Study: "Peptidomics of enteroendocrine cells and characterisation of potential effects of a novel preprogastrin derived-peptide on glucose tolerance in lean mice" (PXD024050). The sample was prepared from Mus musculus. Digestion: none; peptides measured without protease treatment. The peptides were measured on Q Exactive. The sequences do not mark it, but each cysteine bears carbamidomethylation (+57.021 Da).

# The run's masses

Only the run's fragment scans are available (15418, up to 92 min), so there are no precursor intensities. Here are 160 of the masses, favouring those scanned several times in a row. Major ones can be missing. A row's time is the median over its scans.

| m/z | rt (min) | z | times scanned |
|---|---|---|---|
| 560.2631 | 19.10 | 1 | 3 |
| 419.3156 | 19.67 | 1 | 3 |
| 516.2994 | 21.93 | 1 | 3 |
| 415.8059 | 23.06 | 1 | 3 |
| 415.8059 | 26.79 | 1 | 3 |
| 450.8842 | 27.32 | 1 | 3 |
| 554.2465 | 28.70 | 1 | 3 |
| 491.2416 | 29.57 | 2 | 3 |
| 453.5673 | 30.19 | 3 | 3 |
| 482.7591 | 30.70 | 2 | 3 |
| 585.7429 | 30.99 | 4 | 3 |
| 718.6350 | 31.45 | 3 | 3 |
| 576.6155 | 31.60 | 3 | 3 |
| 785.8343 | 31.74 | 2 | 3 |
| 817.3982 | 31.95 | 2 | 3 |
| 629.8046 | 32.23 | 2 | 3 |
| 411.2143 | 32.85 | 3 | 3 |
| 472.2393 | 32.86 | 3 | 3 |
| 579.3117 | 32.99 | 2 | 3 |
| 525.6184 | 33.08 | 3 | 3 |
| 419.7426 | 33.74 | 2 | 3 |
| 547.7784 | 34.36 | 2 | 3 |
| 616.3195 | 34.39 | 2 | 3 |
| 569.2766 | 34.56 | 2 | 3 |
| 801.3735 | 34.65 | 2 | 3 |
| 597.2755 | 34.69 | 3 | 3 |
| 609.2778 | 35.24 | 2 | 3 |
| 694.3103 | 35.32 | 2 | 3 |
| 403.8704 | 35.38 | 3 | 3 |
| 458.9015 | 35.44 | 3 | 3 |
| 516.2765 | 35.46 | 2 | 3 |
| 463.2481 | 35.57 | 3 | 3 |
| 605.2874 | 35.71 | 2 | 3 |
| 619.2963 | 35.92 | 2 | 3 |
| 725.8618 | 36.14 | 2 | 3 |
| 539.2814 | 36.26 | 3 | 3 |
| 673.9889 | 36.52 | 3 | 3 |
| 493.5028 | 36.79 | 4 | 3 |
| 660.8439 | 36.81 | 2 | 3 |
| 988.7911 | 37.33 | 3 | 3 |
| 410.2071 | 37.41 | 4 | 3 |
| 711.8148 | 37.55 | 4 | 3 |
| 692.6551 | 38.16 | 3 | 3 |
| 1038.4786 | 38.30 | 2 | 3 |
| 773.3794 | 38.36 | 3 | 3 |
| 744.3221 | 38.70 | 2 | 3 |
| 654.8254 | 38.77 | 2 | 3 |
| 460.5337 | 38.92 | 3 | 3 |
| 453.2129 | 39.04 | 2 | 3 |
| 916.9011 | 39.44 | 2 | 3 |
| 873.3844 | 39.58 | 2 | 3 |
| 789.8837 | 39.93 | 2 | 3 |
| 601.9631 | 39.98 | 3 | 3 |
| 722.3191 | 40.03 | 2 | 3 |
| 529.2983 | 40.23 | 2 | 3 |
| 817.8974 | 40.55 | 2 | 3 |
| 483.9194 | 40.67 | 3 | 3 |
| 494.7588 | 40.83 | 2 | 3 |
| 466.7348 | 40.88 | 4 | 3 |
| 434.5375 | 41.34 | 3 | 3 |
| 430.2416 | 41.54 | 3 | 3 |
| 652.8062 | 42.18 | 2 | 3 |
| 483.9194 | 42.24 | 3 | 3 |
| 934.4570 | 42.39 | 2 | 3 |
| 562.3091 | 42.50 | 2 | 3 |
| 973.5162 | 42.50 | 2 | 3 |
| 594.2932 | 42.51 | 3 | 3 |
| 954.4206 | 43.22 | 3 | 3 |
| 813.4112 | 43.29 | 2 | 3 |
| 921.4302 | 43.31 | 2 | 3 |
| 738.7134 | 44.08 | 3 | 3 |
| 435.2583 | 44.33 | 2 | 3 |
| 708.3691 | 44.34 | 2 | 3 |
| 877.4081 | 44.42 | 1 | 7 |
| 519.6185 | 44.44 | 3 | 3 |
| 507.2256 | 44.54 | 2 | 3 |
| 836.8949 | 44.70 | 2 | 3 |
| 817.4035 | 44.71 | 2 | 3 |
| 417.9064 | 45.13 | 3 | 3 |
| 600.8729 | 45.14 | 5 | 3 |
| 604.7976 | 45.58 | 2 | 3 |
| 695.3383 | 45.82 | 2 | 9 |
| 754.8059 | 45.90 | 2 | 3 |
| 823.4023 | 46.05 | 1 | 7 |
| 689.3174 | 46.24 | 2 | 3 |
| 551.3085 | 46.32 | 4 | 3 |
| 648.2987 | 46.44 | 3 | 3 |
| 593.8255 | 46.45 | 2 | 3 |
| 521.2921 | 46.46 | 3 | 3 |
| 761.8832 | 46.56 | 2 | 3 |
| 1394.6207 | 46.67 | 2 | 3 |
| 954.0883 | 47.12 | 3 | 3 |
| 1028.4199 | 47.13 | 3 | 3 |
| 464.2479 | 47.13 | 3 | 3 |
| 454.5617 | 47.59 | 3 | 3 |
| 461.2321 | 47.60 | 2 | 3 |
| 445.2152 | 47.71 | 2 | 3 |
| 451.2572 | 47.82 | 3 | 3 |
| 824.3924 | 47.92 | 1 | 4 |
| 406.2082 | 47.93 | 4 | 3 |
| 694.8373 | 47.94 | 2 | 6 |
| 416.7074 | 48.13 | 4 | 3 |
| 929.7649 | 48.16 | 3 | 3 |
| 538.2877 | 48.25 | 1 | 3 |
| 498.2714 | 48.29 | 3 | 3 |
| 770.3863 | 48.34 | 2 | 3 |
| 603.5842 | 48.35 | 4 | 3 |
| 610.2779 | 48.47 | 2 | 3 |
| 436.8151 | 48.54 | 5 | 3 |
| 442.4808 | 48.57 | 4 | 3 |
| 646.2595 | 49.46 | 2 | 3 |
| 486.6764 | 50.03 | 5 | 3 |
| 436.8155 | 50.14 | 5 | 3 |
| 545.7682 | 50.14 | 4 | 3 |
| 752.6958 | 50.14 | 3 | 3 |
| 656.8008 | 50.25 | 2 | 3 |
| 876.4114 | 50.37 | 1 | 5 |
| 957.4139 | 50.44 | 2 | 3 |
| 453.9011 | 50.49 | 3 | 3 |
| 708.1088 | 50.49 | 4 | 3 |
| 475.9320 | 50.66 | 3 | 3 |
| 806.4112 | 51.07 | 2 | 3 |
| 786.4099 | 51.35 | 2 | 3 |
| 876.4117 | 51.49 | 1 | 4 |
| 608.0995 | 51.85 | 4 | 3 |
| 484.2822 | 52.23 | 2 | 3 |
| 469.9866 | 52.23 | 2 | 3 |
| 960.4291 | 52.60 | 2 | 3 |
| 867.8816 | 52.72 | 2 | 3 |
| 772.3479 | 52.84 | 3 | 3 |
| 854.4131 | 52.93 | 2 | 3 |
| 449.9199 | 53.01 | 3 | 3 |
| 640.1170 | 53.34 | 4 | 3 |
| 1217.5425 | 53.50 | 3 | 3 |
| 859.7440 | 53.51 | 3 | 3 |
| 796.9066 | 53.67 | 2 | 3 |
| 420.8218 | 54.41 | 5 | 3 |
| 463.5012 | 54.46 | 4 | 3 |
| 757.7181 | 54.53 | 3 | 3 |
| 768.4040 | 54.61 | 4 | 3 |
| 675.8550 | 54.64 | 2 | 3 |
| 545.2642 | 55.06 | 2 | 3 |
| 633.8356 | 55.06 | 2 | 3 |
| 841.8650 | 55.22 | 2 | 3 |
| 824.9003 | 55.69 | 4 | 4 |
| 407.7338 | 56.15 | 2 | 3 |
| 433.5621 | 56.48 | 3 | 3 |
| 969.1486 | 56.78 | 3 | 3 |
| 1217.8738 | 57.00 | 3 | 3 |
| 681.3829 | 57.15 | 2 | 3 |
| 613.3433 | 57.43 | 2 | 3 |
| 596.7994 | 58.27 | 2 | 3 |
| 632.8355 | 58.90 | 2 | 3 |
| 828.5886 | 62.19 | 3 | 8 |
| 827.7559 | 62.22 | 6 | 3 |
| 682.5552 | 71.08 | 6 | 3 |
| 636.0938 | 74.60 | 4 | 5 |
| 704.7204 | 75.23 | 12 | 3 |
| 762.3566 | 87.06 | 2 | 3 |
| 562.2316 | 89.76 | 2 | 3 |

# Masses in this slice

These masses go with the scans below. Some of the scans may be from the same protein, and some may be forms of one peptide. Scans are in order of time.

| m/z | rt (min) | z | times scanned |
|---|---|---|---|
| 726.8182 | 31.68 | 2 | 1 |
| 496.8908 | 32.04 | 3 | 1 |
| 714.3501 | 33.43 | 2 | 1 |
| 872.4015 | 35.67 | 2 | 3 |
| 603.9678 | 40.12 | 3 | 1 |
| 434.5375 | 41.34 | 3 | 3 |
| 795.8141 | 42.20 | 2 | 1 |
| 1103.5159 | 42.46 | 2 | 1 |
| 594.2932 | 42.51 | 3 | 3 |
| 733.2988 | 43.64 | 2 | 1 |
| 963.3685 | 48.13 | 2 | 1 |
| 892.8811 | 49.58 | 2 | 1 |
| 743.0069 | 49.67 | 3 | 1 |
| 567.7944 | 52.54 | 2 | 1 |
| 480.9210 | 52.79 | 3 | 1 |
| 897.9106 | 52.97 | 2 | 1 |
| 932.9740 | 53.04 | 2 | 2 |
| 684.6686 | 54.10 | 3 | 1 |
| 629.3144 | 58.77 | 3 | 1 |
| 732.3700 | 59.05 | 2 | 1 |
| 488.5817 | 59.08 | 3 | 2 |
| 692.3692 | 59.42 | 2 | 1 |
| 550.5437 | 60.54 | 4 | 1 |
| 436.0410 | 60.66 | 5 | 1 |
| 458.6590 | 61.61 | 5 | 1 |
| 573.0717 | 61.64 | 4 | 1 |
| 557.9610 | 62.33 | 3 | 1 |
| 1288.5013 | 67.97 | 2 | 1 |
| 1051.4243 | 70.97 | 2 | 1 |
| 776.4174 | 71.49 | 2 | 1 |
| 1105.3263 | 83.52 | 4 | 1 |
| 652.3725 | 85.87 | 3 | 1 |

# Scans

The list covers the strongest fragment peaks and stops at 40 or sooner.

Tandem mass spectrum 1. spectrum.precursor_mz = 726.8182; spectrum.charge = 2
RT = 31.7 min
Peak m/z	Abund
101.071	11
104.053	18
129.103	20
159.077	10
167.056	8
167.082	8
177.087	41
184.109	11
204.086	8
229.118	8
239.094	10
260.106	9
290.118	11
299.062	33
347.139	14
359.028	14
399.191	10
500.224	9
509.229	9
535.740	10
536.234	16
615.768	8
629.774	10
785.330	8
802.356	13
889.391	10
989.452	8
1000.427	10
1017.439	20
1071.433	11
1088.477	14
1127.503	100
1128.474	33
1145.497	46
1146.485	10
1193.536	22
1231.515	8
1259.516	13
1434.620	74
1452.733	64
Fragment assignments: 101.071 is a1 | 104.053 is immonium M | 159.077 is y2-H2O | 177.087 is y2 | 260.106 is b2 | 290.118 is y3-H2O | 347.139 is y4-H2O | 500.224 is b10-H2O++ | 509.229 is b10++ | 535.740 is b11-H2O++ | 536.234 is b11-NH3++ | 629.774 is b13-H2O++ | 785.330 is b8-NH3 | 802.356 is b8 | 889.391 is b9 | 989.452 is a10 | 1000.427 is b10-NH3 | 1017.439 is b10 | 1088.477 is b11 | 1127.503 is b12-H2O | 1128.474 is b12-NH3 | 1145.497 is b12 | 1193.536 is y13 | 1259.516 is b13-NH3
Shortlist:
1. QMGSNRGASQAGMTG	very high
Protein: Transgelin (Tagln, P37804)

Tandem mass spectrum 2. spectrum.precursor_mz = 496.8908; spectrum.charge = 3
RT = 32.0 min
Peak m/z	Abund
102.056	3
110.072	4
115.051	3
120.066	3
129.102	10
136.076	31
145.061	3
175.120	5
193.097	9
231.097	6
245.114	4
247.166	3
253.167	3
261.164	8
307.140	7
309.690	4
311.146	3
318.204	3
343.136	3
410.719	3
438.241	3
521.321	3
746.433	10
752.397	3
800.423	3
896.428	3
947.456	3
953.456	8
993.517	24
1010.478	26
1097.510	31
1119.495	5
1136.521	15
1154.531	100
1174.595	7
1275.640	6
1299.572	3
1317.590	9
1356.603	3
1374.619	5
Fragment assignments: 115.051 is b2 | 136.076 is immonium Y | 145.061 is internal GS | 175.120 is y1 | 896.428 is y9 | 953.456 is y10 | 1010.478 is y11 | 1097.510 is y12 | 1136.521 is y13-H2O | 1154.531 is y13 | 1299.572 is y14-H2O | 1317.590 is y14 | 1356.603 is y15-H2O | 1374.619 is y15
Shortlist:
1. GGGYGSGGGSGGYGSRR	very high
Protein: Heterogeneous nuclear ribonucleoprotein A3 (Hnrnpa3, Q8BG05)

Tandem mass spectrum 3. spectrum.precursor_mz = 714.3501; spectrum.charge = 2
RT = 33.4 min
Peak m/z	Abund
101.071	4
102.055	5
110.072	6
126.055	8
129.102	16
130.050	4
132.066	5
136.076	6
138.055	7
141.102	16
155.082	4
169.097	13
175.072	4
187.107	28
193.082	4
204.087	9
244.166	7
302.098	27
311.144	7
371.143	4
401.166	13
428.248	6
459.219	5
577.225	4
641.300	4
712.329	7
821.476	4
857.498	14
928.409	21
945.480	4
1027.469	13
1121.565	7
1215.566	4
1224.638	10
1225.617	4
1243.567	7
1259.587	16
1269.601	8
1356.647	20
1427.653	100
Fragment assignments: 136.076 is immonium Y | 141.102 is a2 | 169.097 is b2 | 175.072 is y2-H2O | 193.082 is y2 | 1121.565 is b11 | 1259.587 is y13 | 1356.647 is y14
Shortlist:
1. APPTRGPPPSYGGSS	high
Protein: RNA-binding motif protein, X chromosome (Rbmx, Q9WV02) (or a close relative)

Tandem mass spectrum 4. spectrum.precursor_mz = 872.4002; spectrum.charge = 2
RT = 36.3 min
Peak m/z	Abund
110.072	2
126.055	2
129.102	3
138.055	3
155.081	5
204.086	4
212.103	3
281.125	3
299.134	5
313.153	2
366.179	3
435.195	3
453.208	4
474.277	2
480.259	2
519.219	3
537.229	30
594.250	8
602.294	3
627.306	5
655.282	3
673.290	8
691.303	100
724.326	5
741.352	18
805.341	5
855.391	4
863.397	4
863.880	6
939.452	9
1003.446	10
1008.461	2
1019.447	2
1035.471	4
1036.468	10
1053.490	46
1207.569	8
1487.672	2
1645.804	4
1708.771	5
Fragment assignments: 155.081 is b2 | 212.103 is b3 | 281.125 is b4-H2O | 299.134 is b4 | 313.153 is internal NPT | 366.179 is internal NPGP | 453.208 is internal PGPGGS | 480.259 is b6-H2O | 519.219 is y6-H2O | 537.229 is y6 | 594.250 is y7 | 627.306 is b7 | 673.290 is y8-H2O | 691.303 is y8 | 724.326 is b8-NH3 | 741.352 is b8 | 805.341 is y9 | 863.397 is p-H2O++ | 863.880 is p-NH3++ | 939.452 is b10 | 1003.446 is y11 | 1036.468 is b11-NH3 | 1053.490 is b11 | 1207.569 is b13 | 1487.672 is b17-H2O
Shortlist:
1. GPGSKAENPTNPGPGGSGY	very high
Protein: Fibrinogen alpha chain (Fga, E9PV24)

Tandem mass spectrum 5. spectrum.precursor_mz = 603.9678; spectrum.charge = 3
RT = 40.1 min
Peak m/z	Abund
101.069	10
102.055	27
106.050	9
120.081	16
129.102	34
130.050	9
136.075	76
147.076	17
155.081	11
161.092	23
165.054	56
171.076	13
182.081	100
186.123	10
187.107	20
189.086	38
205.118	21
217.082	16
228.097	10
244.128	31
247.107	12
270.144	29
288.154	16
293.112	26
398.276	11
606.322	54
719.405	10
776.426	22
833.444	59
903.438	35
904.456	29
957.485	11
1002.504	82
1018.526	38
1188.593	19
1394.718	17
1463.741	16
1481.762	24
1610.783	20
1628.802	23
Fragment assignments: 102.055 is immonium E | 136.075 is immonium Y | 155.081 is internal GP | 161.092 is a2 | 171.076 is b2-H2O | 182.081 is y1 | 187.107 is internal SV | 189.086 is b2 | 217.082 is internal SE | 270.144 is b3-H2O | 288.154 is b3 | 293.112 is y2-H2O | 606.322 is b12-NH3++ | 1394.718 is b14-H2O | 1481.762 is b15-H2O | 1610.783 is b16-H2O | 1628.802 is b16
Shortlist:
1. TSVATKKTEQGPPSSEY	low
Protein: Ornithine aminotransferase, mitochondrial (Oat, P29758), if the peptide is right

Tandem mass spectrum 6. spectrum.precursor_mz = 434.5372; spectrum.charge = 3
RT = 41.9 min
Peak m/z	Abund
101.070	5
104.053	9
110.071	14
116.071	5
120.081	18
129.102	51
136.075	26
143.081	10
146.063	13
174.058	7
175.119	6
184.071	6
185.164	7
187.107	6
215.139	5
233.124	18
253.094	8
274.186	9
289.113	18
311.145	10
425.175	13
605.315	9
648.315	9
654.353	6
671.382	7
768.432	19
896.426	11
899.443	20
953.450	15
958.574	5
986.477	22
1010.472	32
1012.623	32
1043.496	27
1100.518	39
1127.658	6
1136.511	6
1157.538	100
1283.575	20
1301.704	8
Fragment assignments: 120.081 is immonium F | 136.075 is immonium Y | 184.071 is b3-H2O | 605.315 is y5-NH3 | 899.443 is y8 | 986.477 is y9 | 1043.496 is y10 | 1100.518 is y11 | 1136.511 is b13 | 1157.538 is y12
Shortlist:
1. GSGGGSGGYGSRRF	high
Protein: Heterogeneous nuclear ribonucleoprotein A3 (Hnrnpa3, Q8BG05)

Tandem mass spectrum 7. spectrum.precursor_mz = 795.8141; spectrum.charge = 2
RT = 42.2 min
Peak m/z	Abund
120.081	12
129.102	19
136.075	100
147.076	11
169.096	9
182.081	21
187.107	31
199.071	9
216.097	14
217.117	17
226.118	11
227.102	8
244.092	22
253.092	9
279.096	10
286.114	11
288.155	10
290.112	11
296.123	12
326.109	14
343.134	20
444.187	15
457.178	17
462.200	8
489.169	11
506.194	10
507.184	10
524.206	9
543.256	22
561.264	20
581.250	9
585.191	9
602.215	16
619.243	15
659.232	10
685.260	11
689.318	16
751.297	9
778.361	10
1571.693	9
Fragment assignments: 120.081 is immonium F | 136.075 is immonium Y | 182.081 is y1 | 216.097 is a2 | 244.092 is b2 | 279.096 is y2-NH3 | 286.114 is internal GGGN | 296.123 is y2 | 507.184 is y6-NH3 | 524.206 is y6 | 602.215 is b6-NH3 | 619.243 is b6 | 659.232 is b7-NH3
Shortlist:
1. NEGGNFGGGNYGGGGNY	high
Protein: Heterogeneous nuclear ribonucleoprotein A3 (Hnrnpa3, Q8BG05)

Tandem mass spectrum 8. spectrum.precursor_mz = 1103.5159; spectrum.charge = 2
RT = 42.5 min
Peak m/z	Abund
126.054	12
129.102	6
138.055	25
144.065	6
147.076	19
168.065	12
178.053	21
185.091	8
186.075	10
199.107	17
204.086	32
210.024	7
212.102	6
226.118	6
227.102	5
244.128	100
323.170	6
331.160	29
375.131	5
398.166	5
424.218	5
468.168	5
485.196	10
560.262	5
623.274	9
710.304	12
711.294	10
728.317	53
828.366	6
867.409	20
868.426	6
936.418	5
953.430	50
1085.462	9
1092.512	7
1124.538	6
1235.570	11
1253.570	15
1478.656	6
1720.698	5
Fragment assignments: 147.076 is y1 | 185.091 is internal SP | 199.107 is internal TP | 212.102 is internal PN | 226.118 is y2-H2O | 227.102 is y2-NH3 | 244.128 is y2 | 323.170 is internal PPQ | 331.160 is y3 | 398.166 is internal PNGE | 424.218 is internal TPPQ | 485.196 is internal PNGES | 623.274 is internal PQPNGE | 710.304 is y7-H2O | 711.294 is y7-NH3 | 728.317 is y7 | 867.409 is b9 | 953.430 is y9
Shortlist:
1. STPTPPQTGGSLEPQPNGESPQ	high
Protein: Eukaryotic translation initiation factor 4 gamma 1 (Eif4g1, Q6NZJ6)

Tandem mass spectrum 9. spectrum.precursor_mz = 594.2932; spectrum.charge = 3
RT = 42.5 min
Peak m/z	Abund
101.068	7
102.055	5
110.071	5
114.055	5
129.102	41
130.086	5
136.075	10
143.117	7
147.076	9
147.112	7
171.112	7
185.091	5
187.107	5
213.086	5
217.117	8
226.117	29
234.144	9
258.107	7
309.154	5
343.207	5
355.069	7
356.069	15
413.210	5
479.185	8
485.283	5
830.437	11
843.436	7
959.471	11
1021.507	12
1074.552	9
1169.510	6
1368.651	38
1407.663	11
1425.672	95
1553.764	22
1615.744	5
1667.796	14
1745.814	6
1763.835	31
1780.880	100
Fragment assignments: 102.055 is immonium E | 114.055 is b1 | 129.102 is y1-H2O | 130.086 is y1-NH3 | 136.075 is immonium Y | 147.112 is y1 | 185.091 is internal PS | 217.117 is y2-NH3 | 234.144 is y2 | 413.210 is b4 | 1021.507 is y9 | 1368.651 is y12 | 1407.663 is y13-H2O | 1425.672 is y13 | 1553.764 is y14 | 1667.796 is y15
Shortlist:
1. (ac)-ANKGPSYGMSREVQSK	high
Protein: Transgelin (Tagln, P37804)

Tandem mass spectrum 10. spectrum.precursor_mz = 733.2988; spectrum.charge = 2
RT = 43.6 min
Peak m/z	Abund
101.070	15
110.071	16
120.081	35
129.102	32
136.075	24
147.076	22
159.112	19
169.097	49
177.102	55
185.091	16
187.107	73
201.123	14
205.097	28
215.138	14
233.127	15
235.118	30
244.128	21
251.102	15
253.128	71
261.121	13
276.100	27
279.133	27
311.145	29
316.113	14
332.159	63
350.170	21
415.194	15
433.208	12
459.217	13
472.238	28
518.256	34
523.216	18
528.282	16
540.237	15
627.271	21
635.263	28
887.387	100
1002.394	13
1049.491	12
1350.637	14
Fragment assignments: 110.071 is immonium H | 120.081 is immonium F | 136.075 is immonium Y | 177.102 is a2 | 205.097 is b2 | 235.118 is y2-H2O | 253.128 is y2 | 540.237 is y5 | 627.271 is y6 | 635.263 is internal PYSSAE | 887.387 is y8
Shortlist:
1. GFGSDDPYSSAEPH	high
Protein: Transcription intermediary factor 1-beta (Trim28, Q62318)

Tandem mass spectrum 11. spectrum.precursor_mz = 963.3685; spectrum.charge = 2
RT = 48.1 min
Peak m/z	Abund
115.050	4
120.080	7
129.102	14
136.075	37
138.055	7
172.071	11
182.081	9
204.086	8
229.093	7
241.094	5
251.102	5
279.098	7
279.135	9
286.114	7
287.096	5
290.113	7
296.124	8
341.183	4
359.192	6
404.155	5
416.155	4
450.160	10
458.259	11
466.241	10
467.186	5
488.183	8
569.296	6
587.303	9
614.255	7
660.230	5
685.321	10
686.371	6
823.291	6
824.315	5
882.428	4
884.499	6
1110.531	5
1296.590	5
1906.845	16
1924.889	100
Fragment assignments: 115.050 is b2 | 120.080 is immonium F | 136.075 is immonium Y | 172.071 is b3 | 182.081 is y1 | 229.093 is b4 | 279.098 is y2-NH3 | 286.114 is b5 | 296.124 is y2 | 450.160 is y5-NH3 | 467.186 is y5 | 488.183 is b7-H2O | 614.255 is y6 | 660.230 is b9-H2O | 823.291 is b10-H2O
Shortlist:
1. GGGGGGYDGYNEGGNFGGGNY	high
Protein: Heterogeneous nuclear ribonucleoprotein A3 (Hnrnpa3, Q8BG05)

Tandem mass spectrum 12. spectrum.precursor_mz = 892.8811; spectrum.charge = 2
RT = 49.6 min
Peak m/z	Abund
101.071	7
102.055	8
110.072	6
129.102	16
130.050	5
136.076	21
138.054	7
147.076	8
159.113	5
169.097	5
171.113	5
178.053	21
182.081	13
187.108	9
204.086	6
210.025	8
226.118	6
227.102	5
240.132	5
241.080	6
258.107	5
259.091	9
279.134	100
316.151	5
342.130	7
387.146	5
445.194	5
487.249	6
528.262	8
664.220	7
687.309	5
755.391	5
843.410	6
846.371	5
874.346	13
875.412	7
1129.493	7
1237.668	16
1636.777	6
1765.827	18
Fragment assignments: 102.055 is immonium E | 136.076 is immonium Y | 159.113 is a2 | 169.097 is b2-H2O | 182.081 is y1 | 187.108 is b2 | 227.102 is internal EP | 241.080 is internal EE-H2O | 259.091 is internal EE | 279.134 is y2 | 316.151 is b3 | 445.194 is b4 | 843.410 is b8
Shortlist:
1. SVEESTPISCETGEPY	high
Protein: Eukaryotic translation initiation factor 4 gamma 1 (Eif4g1, Q6NZJ6)

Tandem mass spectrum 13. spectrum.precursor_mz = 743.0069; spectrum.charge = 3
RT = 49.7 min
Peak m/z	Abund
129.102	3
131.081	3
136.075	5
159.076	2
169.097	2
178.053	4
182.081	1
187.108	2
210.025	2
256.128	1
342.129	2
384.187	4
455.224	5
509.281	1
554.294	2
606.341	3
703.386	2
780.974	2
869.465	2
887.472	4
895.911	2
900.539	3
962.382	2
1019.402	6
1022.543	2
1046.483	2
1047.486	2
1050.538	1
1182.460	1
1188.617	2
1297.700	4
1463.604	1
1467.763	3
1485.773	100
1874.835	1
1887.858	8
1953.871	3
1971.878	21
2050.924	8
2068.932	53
Fragment assignments: 131.081 is a2 | 136.075 is immonium Y | 159.076 is b2 | 182.081 is y1 | 256.128 is b3 | 509.281 is internal PPTRG | 962.382 is y8 | 1019.402 is y9 | 1182.460 is y10 | 1463.604 is y13 | 1874.835 is y17 | 1953.871 is y18-H2O | 1971.878 is y18 | 2050.924 is y19-H2O | 2068.932 is y19
Shortlist:
1. SAPPTRGPPPSYGGSSRYDDY	high
Protein: RNA-binding motif protein, X chromosome (Rbmx, Q9WV02) (or a close relative)

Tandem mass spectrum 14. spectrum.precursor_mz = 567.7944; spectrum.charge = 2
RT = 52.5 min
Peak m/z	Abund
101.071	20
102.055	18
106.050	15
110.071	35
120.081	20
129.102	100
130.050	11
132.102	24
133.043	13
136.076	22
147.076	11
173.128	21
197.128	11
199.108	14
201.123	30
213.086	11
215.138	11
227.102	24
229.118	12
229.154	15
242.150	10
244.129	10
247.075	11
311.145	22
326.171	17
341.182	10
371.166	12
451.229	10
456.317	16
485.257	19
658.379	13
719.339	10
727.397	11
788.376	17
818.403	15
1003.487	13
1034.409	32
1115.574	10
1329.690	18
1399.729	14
Fragment assignments: 101.071 is immonium Q | 132.102 is y1 | 133.043 is immonium C(cam) | 242.150 is y2-H2O | 456.317 is b4 | 658.379 is b6 | 818.403 is b7 | 1003.487 is b9
Shortlist:
1. KITISDCGQL	high
Protein: Peptidyl-prolyl cis-trans isomerase A (Ppia, P17742)

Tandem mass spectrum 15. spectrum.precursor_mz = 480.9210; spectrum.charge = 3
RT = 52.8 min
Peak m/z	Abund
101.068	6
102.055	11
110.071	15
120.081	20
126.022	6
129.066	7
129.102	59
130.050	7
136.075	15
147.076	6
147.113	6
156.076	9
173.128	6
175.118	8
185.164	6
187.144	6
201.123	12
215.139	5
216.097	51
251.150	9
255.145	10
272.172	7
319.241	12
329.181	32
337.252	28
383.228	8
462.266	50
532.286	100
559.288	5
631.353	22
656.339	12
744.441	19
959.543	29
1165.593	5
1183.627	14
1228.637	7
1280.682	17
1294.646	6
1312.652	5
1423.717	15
Fragment assignments: -
Shortlist: not identified

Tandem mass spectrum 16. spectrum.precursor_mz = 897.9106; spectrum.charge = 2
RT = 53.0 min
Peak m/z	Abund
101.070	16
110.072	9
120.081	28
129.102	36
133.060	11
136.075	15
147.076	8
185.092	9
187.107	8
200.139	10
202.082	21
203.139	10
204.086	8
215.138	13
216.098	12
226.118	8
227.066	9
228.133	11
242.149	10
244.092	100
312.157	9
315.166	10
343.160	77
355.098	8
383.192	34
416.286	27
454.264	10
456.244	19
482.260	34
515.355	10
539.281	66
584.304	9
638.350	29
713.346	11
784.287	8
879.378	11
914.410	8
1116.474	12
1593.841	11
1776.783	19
Fragment assignments: 101.070 is immonium Q | 120.081 is immonium F | 203.139 is y2 | 216.098 is a2 | 227.066 is b2-NH3 | 244.092 is b2 | 315.166 is a3 | 343.160 is b3 | 456.244 is b4 | 584.304 is b5 | 713.346 is b6 | 1116.474 is b10
Shortlist:
1. DQVLQENSSDFQSNIA	very high
Protein: Heterogeneous nuclear ribonucleoprotein H (Hnrnph1, O35737)

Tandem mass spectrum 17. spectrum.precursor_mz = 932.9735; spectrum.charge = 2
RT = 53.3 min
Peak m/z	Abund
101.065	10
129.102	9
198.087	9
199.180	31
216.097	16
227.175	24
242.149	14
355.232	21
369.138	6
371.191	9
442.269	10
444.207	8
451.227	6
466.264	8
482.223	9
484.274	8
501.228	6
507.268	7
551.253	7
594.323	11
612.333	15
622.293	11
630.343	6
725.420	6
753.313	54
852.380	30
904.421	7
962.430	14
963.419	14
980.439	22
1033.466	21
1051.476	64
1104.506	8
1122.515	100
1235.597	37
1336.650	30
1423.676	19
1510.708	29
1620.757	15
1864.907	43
Fragment assignments: 198.087 is internal QS-H2O | 199.180 is a2 | 216.097 is internal QS | 227.175 is b2 | 242.149 is internal LQ | 355.232 is b3 | 442.269 is b4 | 444.207 is y4 | 501.228 is y5 | 612.333 is b6-H2O | 630.343 is b6 | 725.420 is b7-H2O | 753.313 is y7 | 852.380 is y8 | 962.430 is y9-H2O | 963.419 is y9-NH3 | 980.439 is y9 | 1033.466 is y10-H2O | 1051.476 is y10 | 1104.506 is y11-H2O | 1122.515 is y11 | 1235.597 is y12 | 1336.650 is y13 | 1423.676 is y14 | 1510.708 is y15 | 1620.757 is y16-H2O
Shortlist:
1. LLQSSTIAAQVHDGPQEA	very high
Protein: Polymeric immunoglobulin receptor (Pigr, O70570)

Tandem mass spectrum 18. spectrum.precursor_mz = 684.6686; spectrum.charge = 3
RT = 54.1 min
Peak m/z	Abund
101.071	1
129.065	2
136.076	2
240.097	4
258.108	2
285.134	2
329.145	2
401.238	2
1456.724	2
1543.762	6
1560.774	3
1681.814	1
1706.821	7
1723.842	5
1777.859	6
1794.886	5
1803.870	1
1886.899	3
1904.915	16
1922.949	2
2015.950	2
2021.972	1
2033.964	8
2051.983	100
Fragment assignments: 101.071 is a1 | 240.097 is b2-H2O | 258.108 is b2 | 329.145 is b3 | 1706.821 is y16-NH3 | 1723.842 is y16 | 1777.859 is y17-NH3 | 1794.886 is y17 | 1886.899 is b18 | 2051.983 is p
Shortlist:
1. QEALAEAGLTSKDIDCIAF	low
Protein: tRNA N6-adenosine threonylcarbamoyltransferase (Osgep, Q8BWU5), if the peptide is right

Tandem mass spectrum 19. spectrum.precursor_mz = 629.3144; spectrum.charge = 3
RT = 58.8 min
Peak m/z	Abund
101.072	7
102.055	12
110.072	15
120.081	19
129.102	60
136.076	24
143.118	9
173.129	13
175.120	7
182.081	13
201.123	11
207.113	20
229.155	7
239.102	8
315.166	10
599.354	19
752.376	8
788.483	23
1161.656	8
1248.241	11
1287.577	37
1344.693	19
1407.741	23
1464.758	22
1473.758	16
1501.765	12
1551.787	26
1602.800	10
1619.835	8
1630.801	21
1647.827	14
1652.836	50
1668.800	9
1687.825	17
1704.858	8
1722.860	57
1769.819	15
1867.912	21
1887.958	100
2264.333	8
Fragment assignments: 102.055 is immonium E | 136.076 is immonium Y | 173.129 is a2 | 182.081 is y1 | 201.123 is b2 | 239.102 is y2 | 599.354 is b5 | 1287.577 is y10 | 1501.765 is b12-NH3 | 1619.835 is a13 | 1630.801 is b13-NH3 | 1647.827 is b13 | 1687.825 is b14-NH3 | 1704.858 is b14 | 1769.819 is y14-NH3
Shortlist:
1. VTRIEERYRPSMEGY	high
Protein: Catenin delta-1 (Ctnnd1, P30999)

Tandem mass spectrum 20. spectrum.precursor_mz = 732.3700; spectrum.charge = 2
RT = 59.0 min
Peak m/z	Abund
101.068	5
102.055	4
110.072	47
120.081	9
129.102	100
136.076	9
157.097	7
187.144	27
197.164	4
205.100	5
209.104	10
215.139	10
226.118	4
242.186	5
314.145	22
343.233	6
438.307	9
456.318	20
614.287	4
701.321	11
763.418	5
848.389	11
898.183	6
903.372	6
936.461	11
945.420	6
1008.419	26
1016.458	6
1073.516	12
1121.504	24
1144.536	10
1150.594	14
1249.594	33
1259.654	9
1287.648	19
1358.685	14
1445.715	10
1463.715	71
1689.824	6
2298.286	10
Fragment assignments: 110.072 is immonium H | 120.081 is immonium F | 187.144 is a2 | 209.104 is internal HA | 215.139 is b2 | 242.186 is internal LK | 314.145 is y3 | 343.233 is b3 | 438.307 is b4-H2O | 456.318 is b4 | 614.287 is y6 | 701.321 is y7 | 763.418 is b6 | 848.389 is y8 | 1008.419 is y9 | 1121.504 is y10 | 1150.594 is b10 | 1249.594 is y11 | 1259.654 is a11 | 1287.648 is b11 | 1358.685 is b12
Shortlist:
1. TLKLCFSTAQHAS	very high
Protein: Heterogeneous nuclear ribonucleoprotein L (Hnrnpl, Q8R081)

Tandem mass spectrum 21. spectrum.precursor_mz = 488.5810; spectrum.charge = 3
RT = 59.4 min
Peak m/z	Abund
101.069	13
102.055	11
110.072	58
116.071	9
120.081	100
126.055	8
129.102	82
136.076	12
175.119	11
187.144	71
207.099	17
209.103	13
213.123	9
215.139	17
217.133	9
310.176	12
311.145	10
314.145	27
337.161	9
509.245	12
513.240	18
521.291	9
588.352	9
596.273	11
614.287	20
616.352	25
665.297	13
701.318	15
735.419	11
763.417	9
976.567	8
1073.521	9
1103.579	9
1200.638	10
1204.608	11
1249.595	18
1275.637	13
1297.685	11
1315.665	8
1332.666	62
Same neutral mass as scan 20, at another charge and at about the same time. Recurring here: that scan's b2, b6, y3, y6, y7 and y11.
Fragment assignments: 110.072 is immonium H | 120.081 is immonium F | 187.144 is a2 | 209.103 is internal HA | 215.139 is b2 | 314.145 is y3 | 337.161 is internal AQH | 513.240 is y5 | 588.352 is a5 | 596.273 is y6-H2O | 614.287 is y6 | 616.352 is b5 | 701.318 is y7 | 735.419 is a6 | 763.417 is b6 | 1249.595 is y11
Shortlist:
1. TLKLCFSTAQHAS	very high
Protein: Heterogeneous nuclear ribonucleoprotein L (Hnrnpl, Q8R081)

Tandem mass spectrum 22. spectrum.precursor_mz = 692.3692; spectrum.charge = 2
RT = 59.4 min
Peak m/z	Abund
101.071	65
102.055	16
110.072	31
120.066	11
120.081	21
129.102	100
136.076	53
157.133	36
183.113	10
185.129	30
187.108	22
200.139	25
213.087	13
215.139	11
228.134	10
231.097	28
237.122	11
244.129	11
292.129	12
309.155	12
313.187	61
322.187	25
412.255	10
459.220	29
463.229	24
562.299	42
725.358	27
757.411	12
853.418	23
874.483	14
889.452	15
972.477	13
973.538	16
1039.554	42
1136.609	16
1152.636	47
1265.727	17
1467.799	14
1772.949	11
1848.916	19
Fragment assignments: 101.071 is immonium Q | 102.055 is y1-H2O | 110.072 is immonium H | 120.066 is y1 | 136.076 is immonium Y | 157.133 is a2 | 185.129 is b2 | 231.097 is y2-NH3 | 313.187 is b3 | 412.255 is b4 | 463.229 is internal PIHD | 562.299 is internal PIHDV | 725.358 is internal PIHDVY | 874.483 is b8 | 972.477 is y8 | 973.538 is b9 | 1136.609 is b10
Shortlist:
1. ALQVPIHDVYQT	very high
Protein: RNA-binding protein 47 (Rbm47, Q91WT8)

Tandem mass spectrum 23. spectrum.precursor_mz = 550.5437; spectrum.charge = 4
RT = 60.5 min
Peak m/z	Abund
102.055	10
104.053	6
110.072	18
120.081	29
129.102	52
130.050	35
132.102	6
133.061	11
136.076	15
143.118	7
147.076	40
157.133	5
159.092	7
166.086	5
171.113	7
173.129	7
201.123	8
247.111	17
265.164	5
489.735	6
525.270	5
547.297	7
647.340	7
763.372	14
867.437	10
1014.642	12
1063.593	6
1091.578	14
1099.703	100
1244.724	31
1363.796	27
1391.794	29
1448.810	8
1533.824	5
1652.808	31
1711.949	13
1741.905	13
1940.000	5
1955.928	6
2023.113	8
Fragment assignments: 102.055 is immonium E | 110.072 is immonium H | 120.081 is immonium F | 130.050 is y1-NH3 | 147.076 is y1 | 489.735 is b8++ | 547.297 is b4 | 647.340 is b17+++ | 763.372 is b6 | 1091.578 is y10-NH3 | 1652.808 is b14-H2O | 1940.000 is b17
Shortlist:
1. KRDFTDSQLQEGKHVIGLQ	high
Protein: Transgelin (Tagln, P37804)

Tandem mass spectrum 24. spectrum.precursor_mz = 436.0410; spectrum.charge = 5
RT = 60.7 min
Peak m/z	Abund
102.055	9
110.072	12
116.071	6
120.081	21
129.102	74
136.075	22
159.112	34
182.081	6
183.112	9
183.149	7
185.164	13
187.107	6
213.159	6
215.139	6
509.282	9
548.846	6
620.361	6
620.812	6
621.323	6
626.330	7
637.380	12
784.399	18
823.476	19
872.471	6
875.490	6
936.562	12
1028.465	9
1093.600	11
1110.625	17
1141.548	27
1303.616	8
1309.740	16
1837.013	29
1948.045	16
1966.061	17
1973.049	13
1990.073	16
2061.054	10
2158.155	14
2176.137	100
Fragment assignments: 102.055 is immonium E | 110.072 is immonium H | 136.075 is immonium Y | 159.112 is a2 | 182.081 is y1 | 187.107 is b2 | 620.812 is y11++ | 621.323 is y17+++ | 626.330 is y5 | 784.399 is y7 | 823.476 is b8 | 936.562 is b9 | 1028.465 is y9 | 1141.548 is y10 | 1973.049 is y18-NH3 | 1990.073 is y18
Shortlist:
1. SVKAKTAHIVLEDGTKMKGY	high
Protein: Carbamoyl-phosphate synthase [ammonia], mitochondrial (Cps1, Q8C196)

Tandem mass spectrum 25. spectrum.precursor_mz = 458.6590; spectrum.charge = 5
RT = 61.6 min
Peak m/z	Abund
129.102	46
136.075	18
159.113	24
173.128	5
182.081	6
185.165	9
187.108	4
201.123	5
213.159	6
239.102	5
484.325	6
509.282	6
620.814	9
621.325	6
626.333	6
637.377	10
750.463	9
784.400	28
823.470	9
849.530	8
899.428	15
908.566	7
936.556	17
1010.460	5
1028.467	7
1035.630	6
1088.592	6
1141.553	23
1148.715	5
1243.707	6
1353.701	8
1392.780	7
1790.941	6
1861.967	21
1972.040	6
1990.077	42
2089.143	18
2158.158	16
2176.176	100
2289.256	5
Relative to scan 24, this peptide measures about 113.09 Da heavier. The peaks in common include scan 24's y1, y5, y7, y9, y10, y11++, y17+++ and y18. Moved by the same mass: scan 24's b8 to 936.556 (b9 here).
Fragment assignments: 136.075 is immonium Y | 159.113 is internal SV-CO | 173.128 is a2 | 182.081 is y1 | 185.165 is internal IV-CO | 187.108 is internal SV | 201.123 is b2 | 213.159 is internal IV | 239.102 is y2 | 620.814 is y11++ | 621.325 is y17+++ | 626.333 is y5 | 784.400 is y7 | 823.470 is b16-H2O++ | 899.428 is y8 | 908.566 is a9 | 936.556 is b9 | 1010.460 is y9-H2O | 1028.467 is y9 | 1088.592 is y20++ | 1141.553 is y10 | 1148.715 is b11 | 1353.701 is y12 | 1790.941 is y16 | 1861.967 is y17 | 1990.077 is y18 | 2089.143 is y19 | 2158.158 is y20-H2O | 2176.176 is y20 | 2289.256 is p
Shortlist:
1. LSVKAKTAHIVLEDGTKMKGY	very high
Protein: Carbamoyl-phosphate synthase [ammonia], mitochondrial (Cps1, Q8C196)

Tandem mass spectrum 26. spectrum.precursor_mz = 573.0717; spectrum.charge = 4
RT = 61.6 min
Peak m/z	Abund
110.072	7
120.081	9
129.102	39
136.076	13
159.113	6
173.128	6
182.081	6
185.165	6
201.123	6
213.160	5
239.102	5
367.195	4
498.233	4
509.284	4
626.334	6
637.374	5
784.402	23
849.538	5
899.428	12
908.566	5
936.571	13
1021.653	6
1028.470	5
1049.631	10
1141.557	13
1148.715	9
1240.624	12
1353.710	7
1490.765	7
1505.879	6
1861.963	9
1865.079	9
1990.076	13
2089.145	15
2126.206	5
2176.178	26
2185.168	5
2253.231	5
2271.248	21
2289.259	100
The same neutral mass as scan 25, at another charge and at about the same time. The peaks in common include scan 25's y7, y8, y9, y10, y12, y18, y19 and y20.
Fragment assignments: 110.072 is immonium H | 136.076 is immonium Y | 173.128 is a2 | 182.081 is y1 | 185.165 is internal IV-CO | 201.123 is b2 | 213.160 is internal IV | 239.102 is y2 | 367.195 is y3 | 498.233 is y4 | 626.334 is y5 | 784.402 is y7 | 899.428 is y8 | 908.566 is a9 | 936.571 is b9 | 1028.470 is y9 | 1141.557 is y10 | 1148.715 is b11 | 1240.624 is y11 | 1353.710 is y12 | 1490.765 is y13 | 1505.879 is b14 | 1990.076 is y18 | 2089.145 is y19 | 2176.178 is y20 | 2289.259 is p
Shortlist:
1. LSVKAKTAHIVLEDGTKMKGY	very high
Protein: Carbamoyl-phosphate synthase [ammonia], mitochondrial (Cps1, Q8C196)

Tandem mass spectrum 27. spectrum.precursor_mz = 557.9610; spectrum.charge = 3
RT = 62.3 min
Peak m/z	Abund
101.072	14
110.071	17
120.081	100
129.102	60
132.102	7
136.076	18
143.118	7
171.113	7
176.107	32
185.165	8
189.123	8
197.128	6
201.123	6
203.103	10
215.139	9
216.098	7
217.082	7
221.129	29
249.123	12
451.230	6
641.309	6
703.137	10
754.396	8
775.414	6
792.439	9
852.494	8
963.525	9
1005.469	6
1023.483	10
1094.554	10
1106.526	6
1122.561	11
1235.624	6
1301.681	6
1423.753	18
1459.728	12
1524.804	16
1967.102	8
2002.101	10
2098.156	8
Fragment assignments: 101.072 is immonium Q | 110.071 is immonium H | 120.081 is immonium F | 132.102 is y1 | 171.113 is y2-H2O | 189.123 is y2 | 216.098 is internal SQ | 217.082 is internal TD | 221.129 is a2 | 249.123 is b2 | 754.396 is y14-NH3++ | 852.494 is y8 | 963.525 is y9-NH3 | 1423.753 is y13 | 1524.804 is y14
Shortlist:
1. FTDSQLQEGKHVIGL	high
Protein: Transgelin (Tagln, P37804)

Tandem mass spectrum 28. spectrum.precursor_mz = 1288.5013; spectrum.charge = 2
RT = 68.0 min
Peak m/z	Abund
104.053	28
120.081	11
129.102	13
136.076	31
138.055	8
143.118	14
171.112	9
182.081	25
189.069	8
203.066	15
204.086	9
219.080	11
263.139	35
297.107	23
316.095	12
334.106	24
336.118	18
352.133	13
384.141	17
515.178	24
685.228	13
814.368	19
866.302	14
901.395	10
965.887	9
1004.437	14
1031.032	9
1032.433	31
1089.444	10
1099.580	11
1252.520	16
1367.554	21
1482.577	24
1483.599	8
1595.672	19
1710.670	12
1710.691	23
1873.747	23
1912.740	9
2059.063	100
Fragment assignments: 104.053 is immonium M | 136.076 is immonium Y | 143.118 is a2 | 171.112 is b2 | 182.081 is y1 | 189.069 is internal MG | 203.066 is internal SD | 219.080 is internal SM | 297.107 is y2 | 316.095 is internal MSD-H2O | 334.106 is internal MSD | 336.118 is internal GYD | 352.133 is internal MGY | 384.141 is y3 | 515.178 is y4 | 685.228 is y6-H2O | 814.368 is b7 | 866.302 is y7 | 901.395 is b8 | 965.887 is b17++ | 1004.437 is a9 | 1032.433 is b9 | 1089.444 is b10 | 1252.520 is b11 | 1367.554 is b12 | 1482.577 is b13 | 1595.672 is b14 | 1710.691 is b15 | 1873.747 is b16 | 1912.740 is b17-H2O
Shortlist:
1. GLEDDQRSMGYDDLDYGMMSDY	very high
Protein: Catenin delta-1 (Ctnnd1, P30999)

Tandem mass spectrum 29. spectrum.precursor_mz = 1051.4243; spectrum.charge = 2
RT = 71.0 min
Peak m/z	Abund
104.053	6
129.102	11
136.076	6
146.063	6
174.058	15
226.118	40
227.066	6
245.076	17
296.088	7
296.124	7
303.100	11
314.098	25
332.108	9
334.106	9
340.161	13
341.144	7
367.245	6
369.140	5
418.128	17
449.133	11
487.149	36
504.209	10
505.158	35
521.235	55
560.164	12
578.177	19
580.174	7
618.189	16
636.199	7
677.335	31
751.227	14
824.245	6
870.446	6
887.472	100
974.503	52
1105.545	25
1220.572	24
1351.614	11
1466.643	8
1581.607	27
Fragment assignments: 104.053 is immonium M | 136.076 is immonium Y | 146.063 is a1 | 174.058 is b1 | 226.118 is internal PQ | 227.066 is internal ED-H2O | 245.076 is internal ED | 296.124 is y2 | 303.100 is b2 | 314.098 is internal EDS-H2O | 332.108 is internal EDS | 334.106 is internal DSM | 340.161 is internal PQN | 367.245 is internal PLR | 418.128 is b3 | 449.133 is internal DSMD | 487.149 is b4-H2O | 504.209 is y4-NH3 | 505.158 is b4 | 521.235 is y4 | 618.189 is b5-H2O | 636.199 is b5 | 677.335 is y5 | 751.227 is b6 | 870.446 is y7-NH3 | 887.472 is y7 | 974.503 is y8 | 1105.545 is y9 | 1220.572 is y10 | 1351.614 is y11 | 1466.643 is y12 | 1581.607 is b13
Shortlist:
1. (ac)-MEDSMDMDMSPLRPQNY	very high
Protein: Nucleophosmin (Npm1, Q61937)

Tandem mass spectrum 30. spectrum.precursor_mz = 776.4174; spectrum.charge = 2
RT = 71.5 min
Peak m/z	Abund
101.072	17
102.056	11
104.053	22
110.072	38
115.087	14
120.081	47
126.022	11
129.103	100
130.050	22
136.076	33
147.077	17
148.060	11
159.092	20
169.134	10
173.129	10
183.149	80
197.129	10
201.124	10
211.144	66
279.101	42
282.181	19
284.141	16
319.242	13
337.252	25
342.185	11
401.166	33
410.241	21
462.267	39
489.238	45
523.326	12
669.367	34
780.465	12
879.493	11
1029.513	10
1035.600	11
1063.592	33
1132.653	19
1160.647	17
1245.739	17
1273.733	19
Fragment assignments: 101.072 is immonium Q | 102.056 is immonium E | 104.053 is immonium M | 130.050 is y1-H2O | 148.060 is y1 | 159.092 is immonium W | 183.149 is a2 | 211.144 is b2 | 279.101 is y2 | 282.181 is b3 | 284.141 is internal PW | 342.185 is internal PLM | 410.241 is b4 | 489.238 is y4 | 523.326 is b5 | 780.465 is b7 | 1029.513 is y8 | 1035.600 is a9 | 1063.592 is b9 | 1132.653 is a10 | 1160.647 is b10 | 1245.739 is a11 | 1273.733 is b11
Shortlist:
1. PLAQLKEPWPLME	very high
Protein: Ribosomal protein S6 kinase alpha-1 (Rps6ka1, P18653)

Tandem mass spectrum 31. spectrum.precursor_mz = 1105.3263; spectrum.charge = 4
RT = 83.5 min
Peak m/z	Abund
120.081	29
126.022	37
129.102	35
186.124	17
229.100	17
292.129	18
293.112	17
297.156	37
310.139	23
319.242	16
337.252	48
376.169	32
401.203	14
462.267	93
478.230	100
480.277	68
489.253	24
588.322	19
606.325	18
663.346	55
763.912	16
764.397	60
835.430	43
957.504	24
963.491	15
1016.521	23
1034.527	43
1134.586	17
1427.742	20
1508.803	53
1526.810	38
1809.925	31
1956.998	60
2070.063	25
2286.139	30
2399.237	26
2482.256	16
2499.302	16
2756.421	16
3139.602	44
Fragment assignments: -
Shortlist: no reliable match

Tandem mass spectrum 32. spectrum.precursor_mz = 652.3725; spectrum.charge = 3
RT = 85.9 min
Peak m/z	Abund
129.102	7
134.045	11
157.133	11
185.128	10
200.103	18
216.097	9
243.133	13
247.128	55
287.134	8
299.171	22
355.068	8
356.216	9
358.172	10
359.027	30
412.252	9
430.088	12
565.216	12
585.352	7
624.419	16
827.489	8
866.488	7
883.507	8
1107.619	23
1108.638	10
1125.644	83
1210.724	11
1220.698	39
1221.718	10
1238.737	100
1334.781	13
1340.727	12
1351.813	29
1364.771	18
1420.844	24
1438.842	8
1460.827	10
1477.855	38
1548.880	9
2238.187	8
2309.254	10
Fragment assignments: 134.045 is y1 | 157.133 is internal AL-CO | 185.128 is internal AL | 200.103 is b2 | 216.097 is internal SGA | 243.133 is internal EL | 247.128 is y2 | 287.134 is internal SGAA | 299.171 is b3 | 356.216 is internal ELI | 412.252 is b4 | 866.488 is b8-NH3 | 883.507 is b8 | 1107.619 is b10-H2O | 1108.638 is b10-NH3 | 1125.644 is b10 | 1221.718 is b11-NH3 | 1238.737 is b11 | 1334.781 is b12-NH3 | 1351.813 is b12 | 1420.844 is b13-H2O | 1438.842 is b13 | 1477.855 is b14-H2O | 1548.880 is b15-H2O
Shortlist:
1. QAVITKELIEIISGAAALD	very high
Protein: ATP synthase F(1) complex subunit gamma, mitochondrial (Atp5f1c, Q91VR2)

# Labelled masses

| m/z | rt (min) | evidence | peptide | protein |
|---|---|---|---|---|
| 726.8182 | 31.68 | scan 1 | QMGSNRGASQAGMTG | Tagln |
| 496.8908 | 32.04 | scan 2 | GGGYGSGGGSGGYGSRR | Hnrnpa3 |
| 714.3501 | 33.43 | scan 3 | APPTRGPPPSYGGSS | Rbmx (or a close relative) |
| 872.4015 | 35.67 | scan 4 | GPGSKAENPTNPGPGGSGY | Fga |
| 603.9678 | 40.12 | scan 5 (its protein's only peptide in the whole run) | TSVATKKTEQGPPSSEY (uncertain) | Oat, if the peptide is right (rests on one peptide) |
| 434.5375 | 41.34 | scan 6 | GSGGGSGGYGSRRF | Hnrnpa3 |
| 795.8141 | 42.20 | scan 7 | NEGGNFGGGNYGGGGNY | Hnrnpa3 |
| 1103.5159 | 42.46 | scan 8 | STPTPPQTGGSLEPQPNGESPQ | Eif4g1 |
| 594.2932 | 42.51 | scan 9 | (ac)-ANKGPSYGMSREVQSK | Tagln |
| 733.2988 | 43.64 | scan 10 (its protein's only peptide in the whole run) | GFGSDDPYSSAEPH | Trim28 (rests on one peptide) |
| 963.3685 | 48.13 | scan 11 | GGGGGGYDGYNEGGNFGGGNY | Hnrnpa3 |
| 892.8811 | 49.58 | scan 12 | SVEESTPISCETGEPY | Eif4g1 |
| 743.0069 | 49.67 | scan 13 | SAPPTRGPPPSYGGSSRYDDY | Rbmx (or a close relative) |
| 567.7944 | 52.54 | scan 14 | KITISDCGQL | Ppia |
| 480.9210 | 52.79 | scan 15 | unlabelled | - |
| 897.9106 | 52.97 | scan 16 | DQVLQENSSDFQSNIA | Hnrnph1 |
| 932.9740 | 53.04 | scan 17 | LLQSSTIAAQVHDGPQEA | Pigr |
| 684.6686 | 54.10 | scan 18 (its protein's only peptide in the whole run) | QEALAEAGLTSKDIDCIAF (uncertain) | Osgep, if the peptide is right (rests on one peptide) |
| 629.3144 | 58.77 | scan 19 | VTRIEERYRPSMEGY | Ctnnd1 |
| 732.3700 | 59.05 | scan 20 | TLKLCFSTAQHAS | Hnrnpl |
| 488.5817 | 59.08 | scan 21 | TLKLCFSTAQHAS | Hnrnpl |
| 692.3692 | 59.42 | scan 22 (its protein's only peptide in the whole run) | ALQVPIHDVYQT | Rbm47 (rests on one peptide) |
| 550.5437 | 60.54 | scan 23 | KRDFTDSQLQEGKHVIGLQ | Tagln |
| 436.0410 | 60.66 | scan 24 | SVKAKTAHIVLEDGTKMKGY | Cps1 |
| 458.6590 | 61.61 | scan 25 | LSVKAKTAHIVLEDGTKMKGY | Cps1 |
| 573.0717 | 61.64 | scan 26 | LSVKAKTAHIVLEDGTKMKGY | Cps1 |
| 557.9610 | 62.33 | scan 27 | FTDSQLQEGKHVIGL | Tagln |
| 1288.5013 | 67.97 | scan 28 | GLEDDQRSMGYDDLDYGMMSDY | Ctnnd1 |
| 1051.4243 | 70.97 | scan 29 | (ac)-MEDSMDMDMSPLRPQNY | Npm1 |
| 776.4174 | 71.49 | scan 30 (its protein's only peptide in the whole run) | PLAQLKEPWPLME | Rps6ka1 (rests on one peptide) |
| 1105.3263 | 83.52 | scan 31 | unlabelled | - |
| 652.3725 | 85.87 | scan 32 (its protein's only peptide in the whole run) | QAVITKELIEIISGAAALD | Atp5f1c (rests on one peptide) |

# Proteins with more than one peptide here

- Scans 1, 9, 23 and 27: 4 peptides of Transgelin (Tagln, P37804). These scans cover residues 2-17 and 160-192 of its 201 residues.
- Scans 2, 6, 7 and 11: 4 peptides of Heterogeneous nuclear ribonucleoprotein A3 (Hnrnpa3, Q8BG05). These scans cover residues 304-330 and 362-379 of its 379 residues.
- Scans 3 and 13: 2 peptides of RNA-binding motif protein, X chromosome (Rbmx, Q9WV02). These scans cover residues 293-313 of its 391 residues. Each could also come from a close relative.
- Scans 8 and 12: 2 peptides of Eukaryotic translation initiation factor 4 gamma 1 (Eif4g1, Q6NZJ6). These scans cover residues 211-232 and 306-321 of its 1600 residues.
- Scans 19 and 28: 2 peptides of Catenin delta-1 (Ctnnd1, P30999). These scans cover residues 234-248 and 281-302 of its 938 residues.
- Scans 24, 25 and 26: 2 peptides of Carbamoyl-phosphate synthase [ammonia], mitochondrial (Cps1, Q8C196). These scans cover residues 39-59 of its 1500 residues.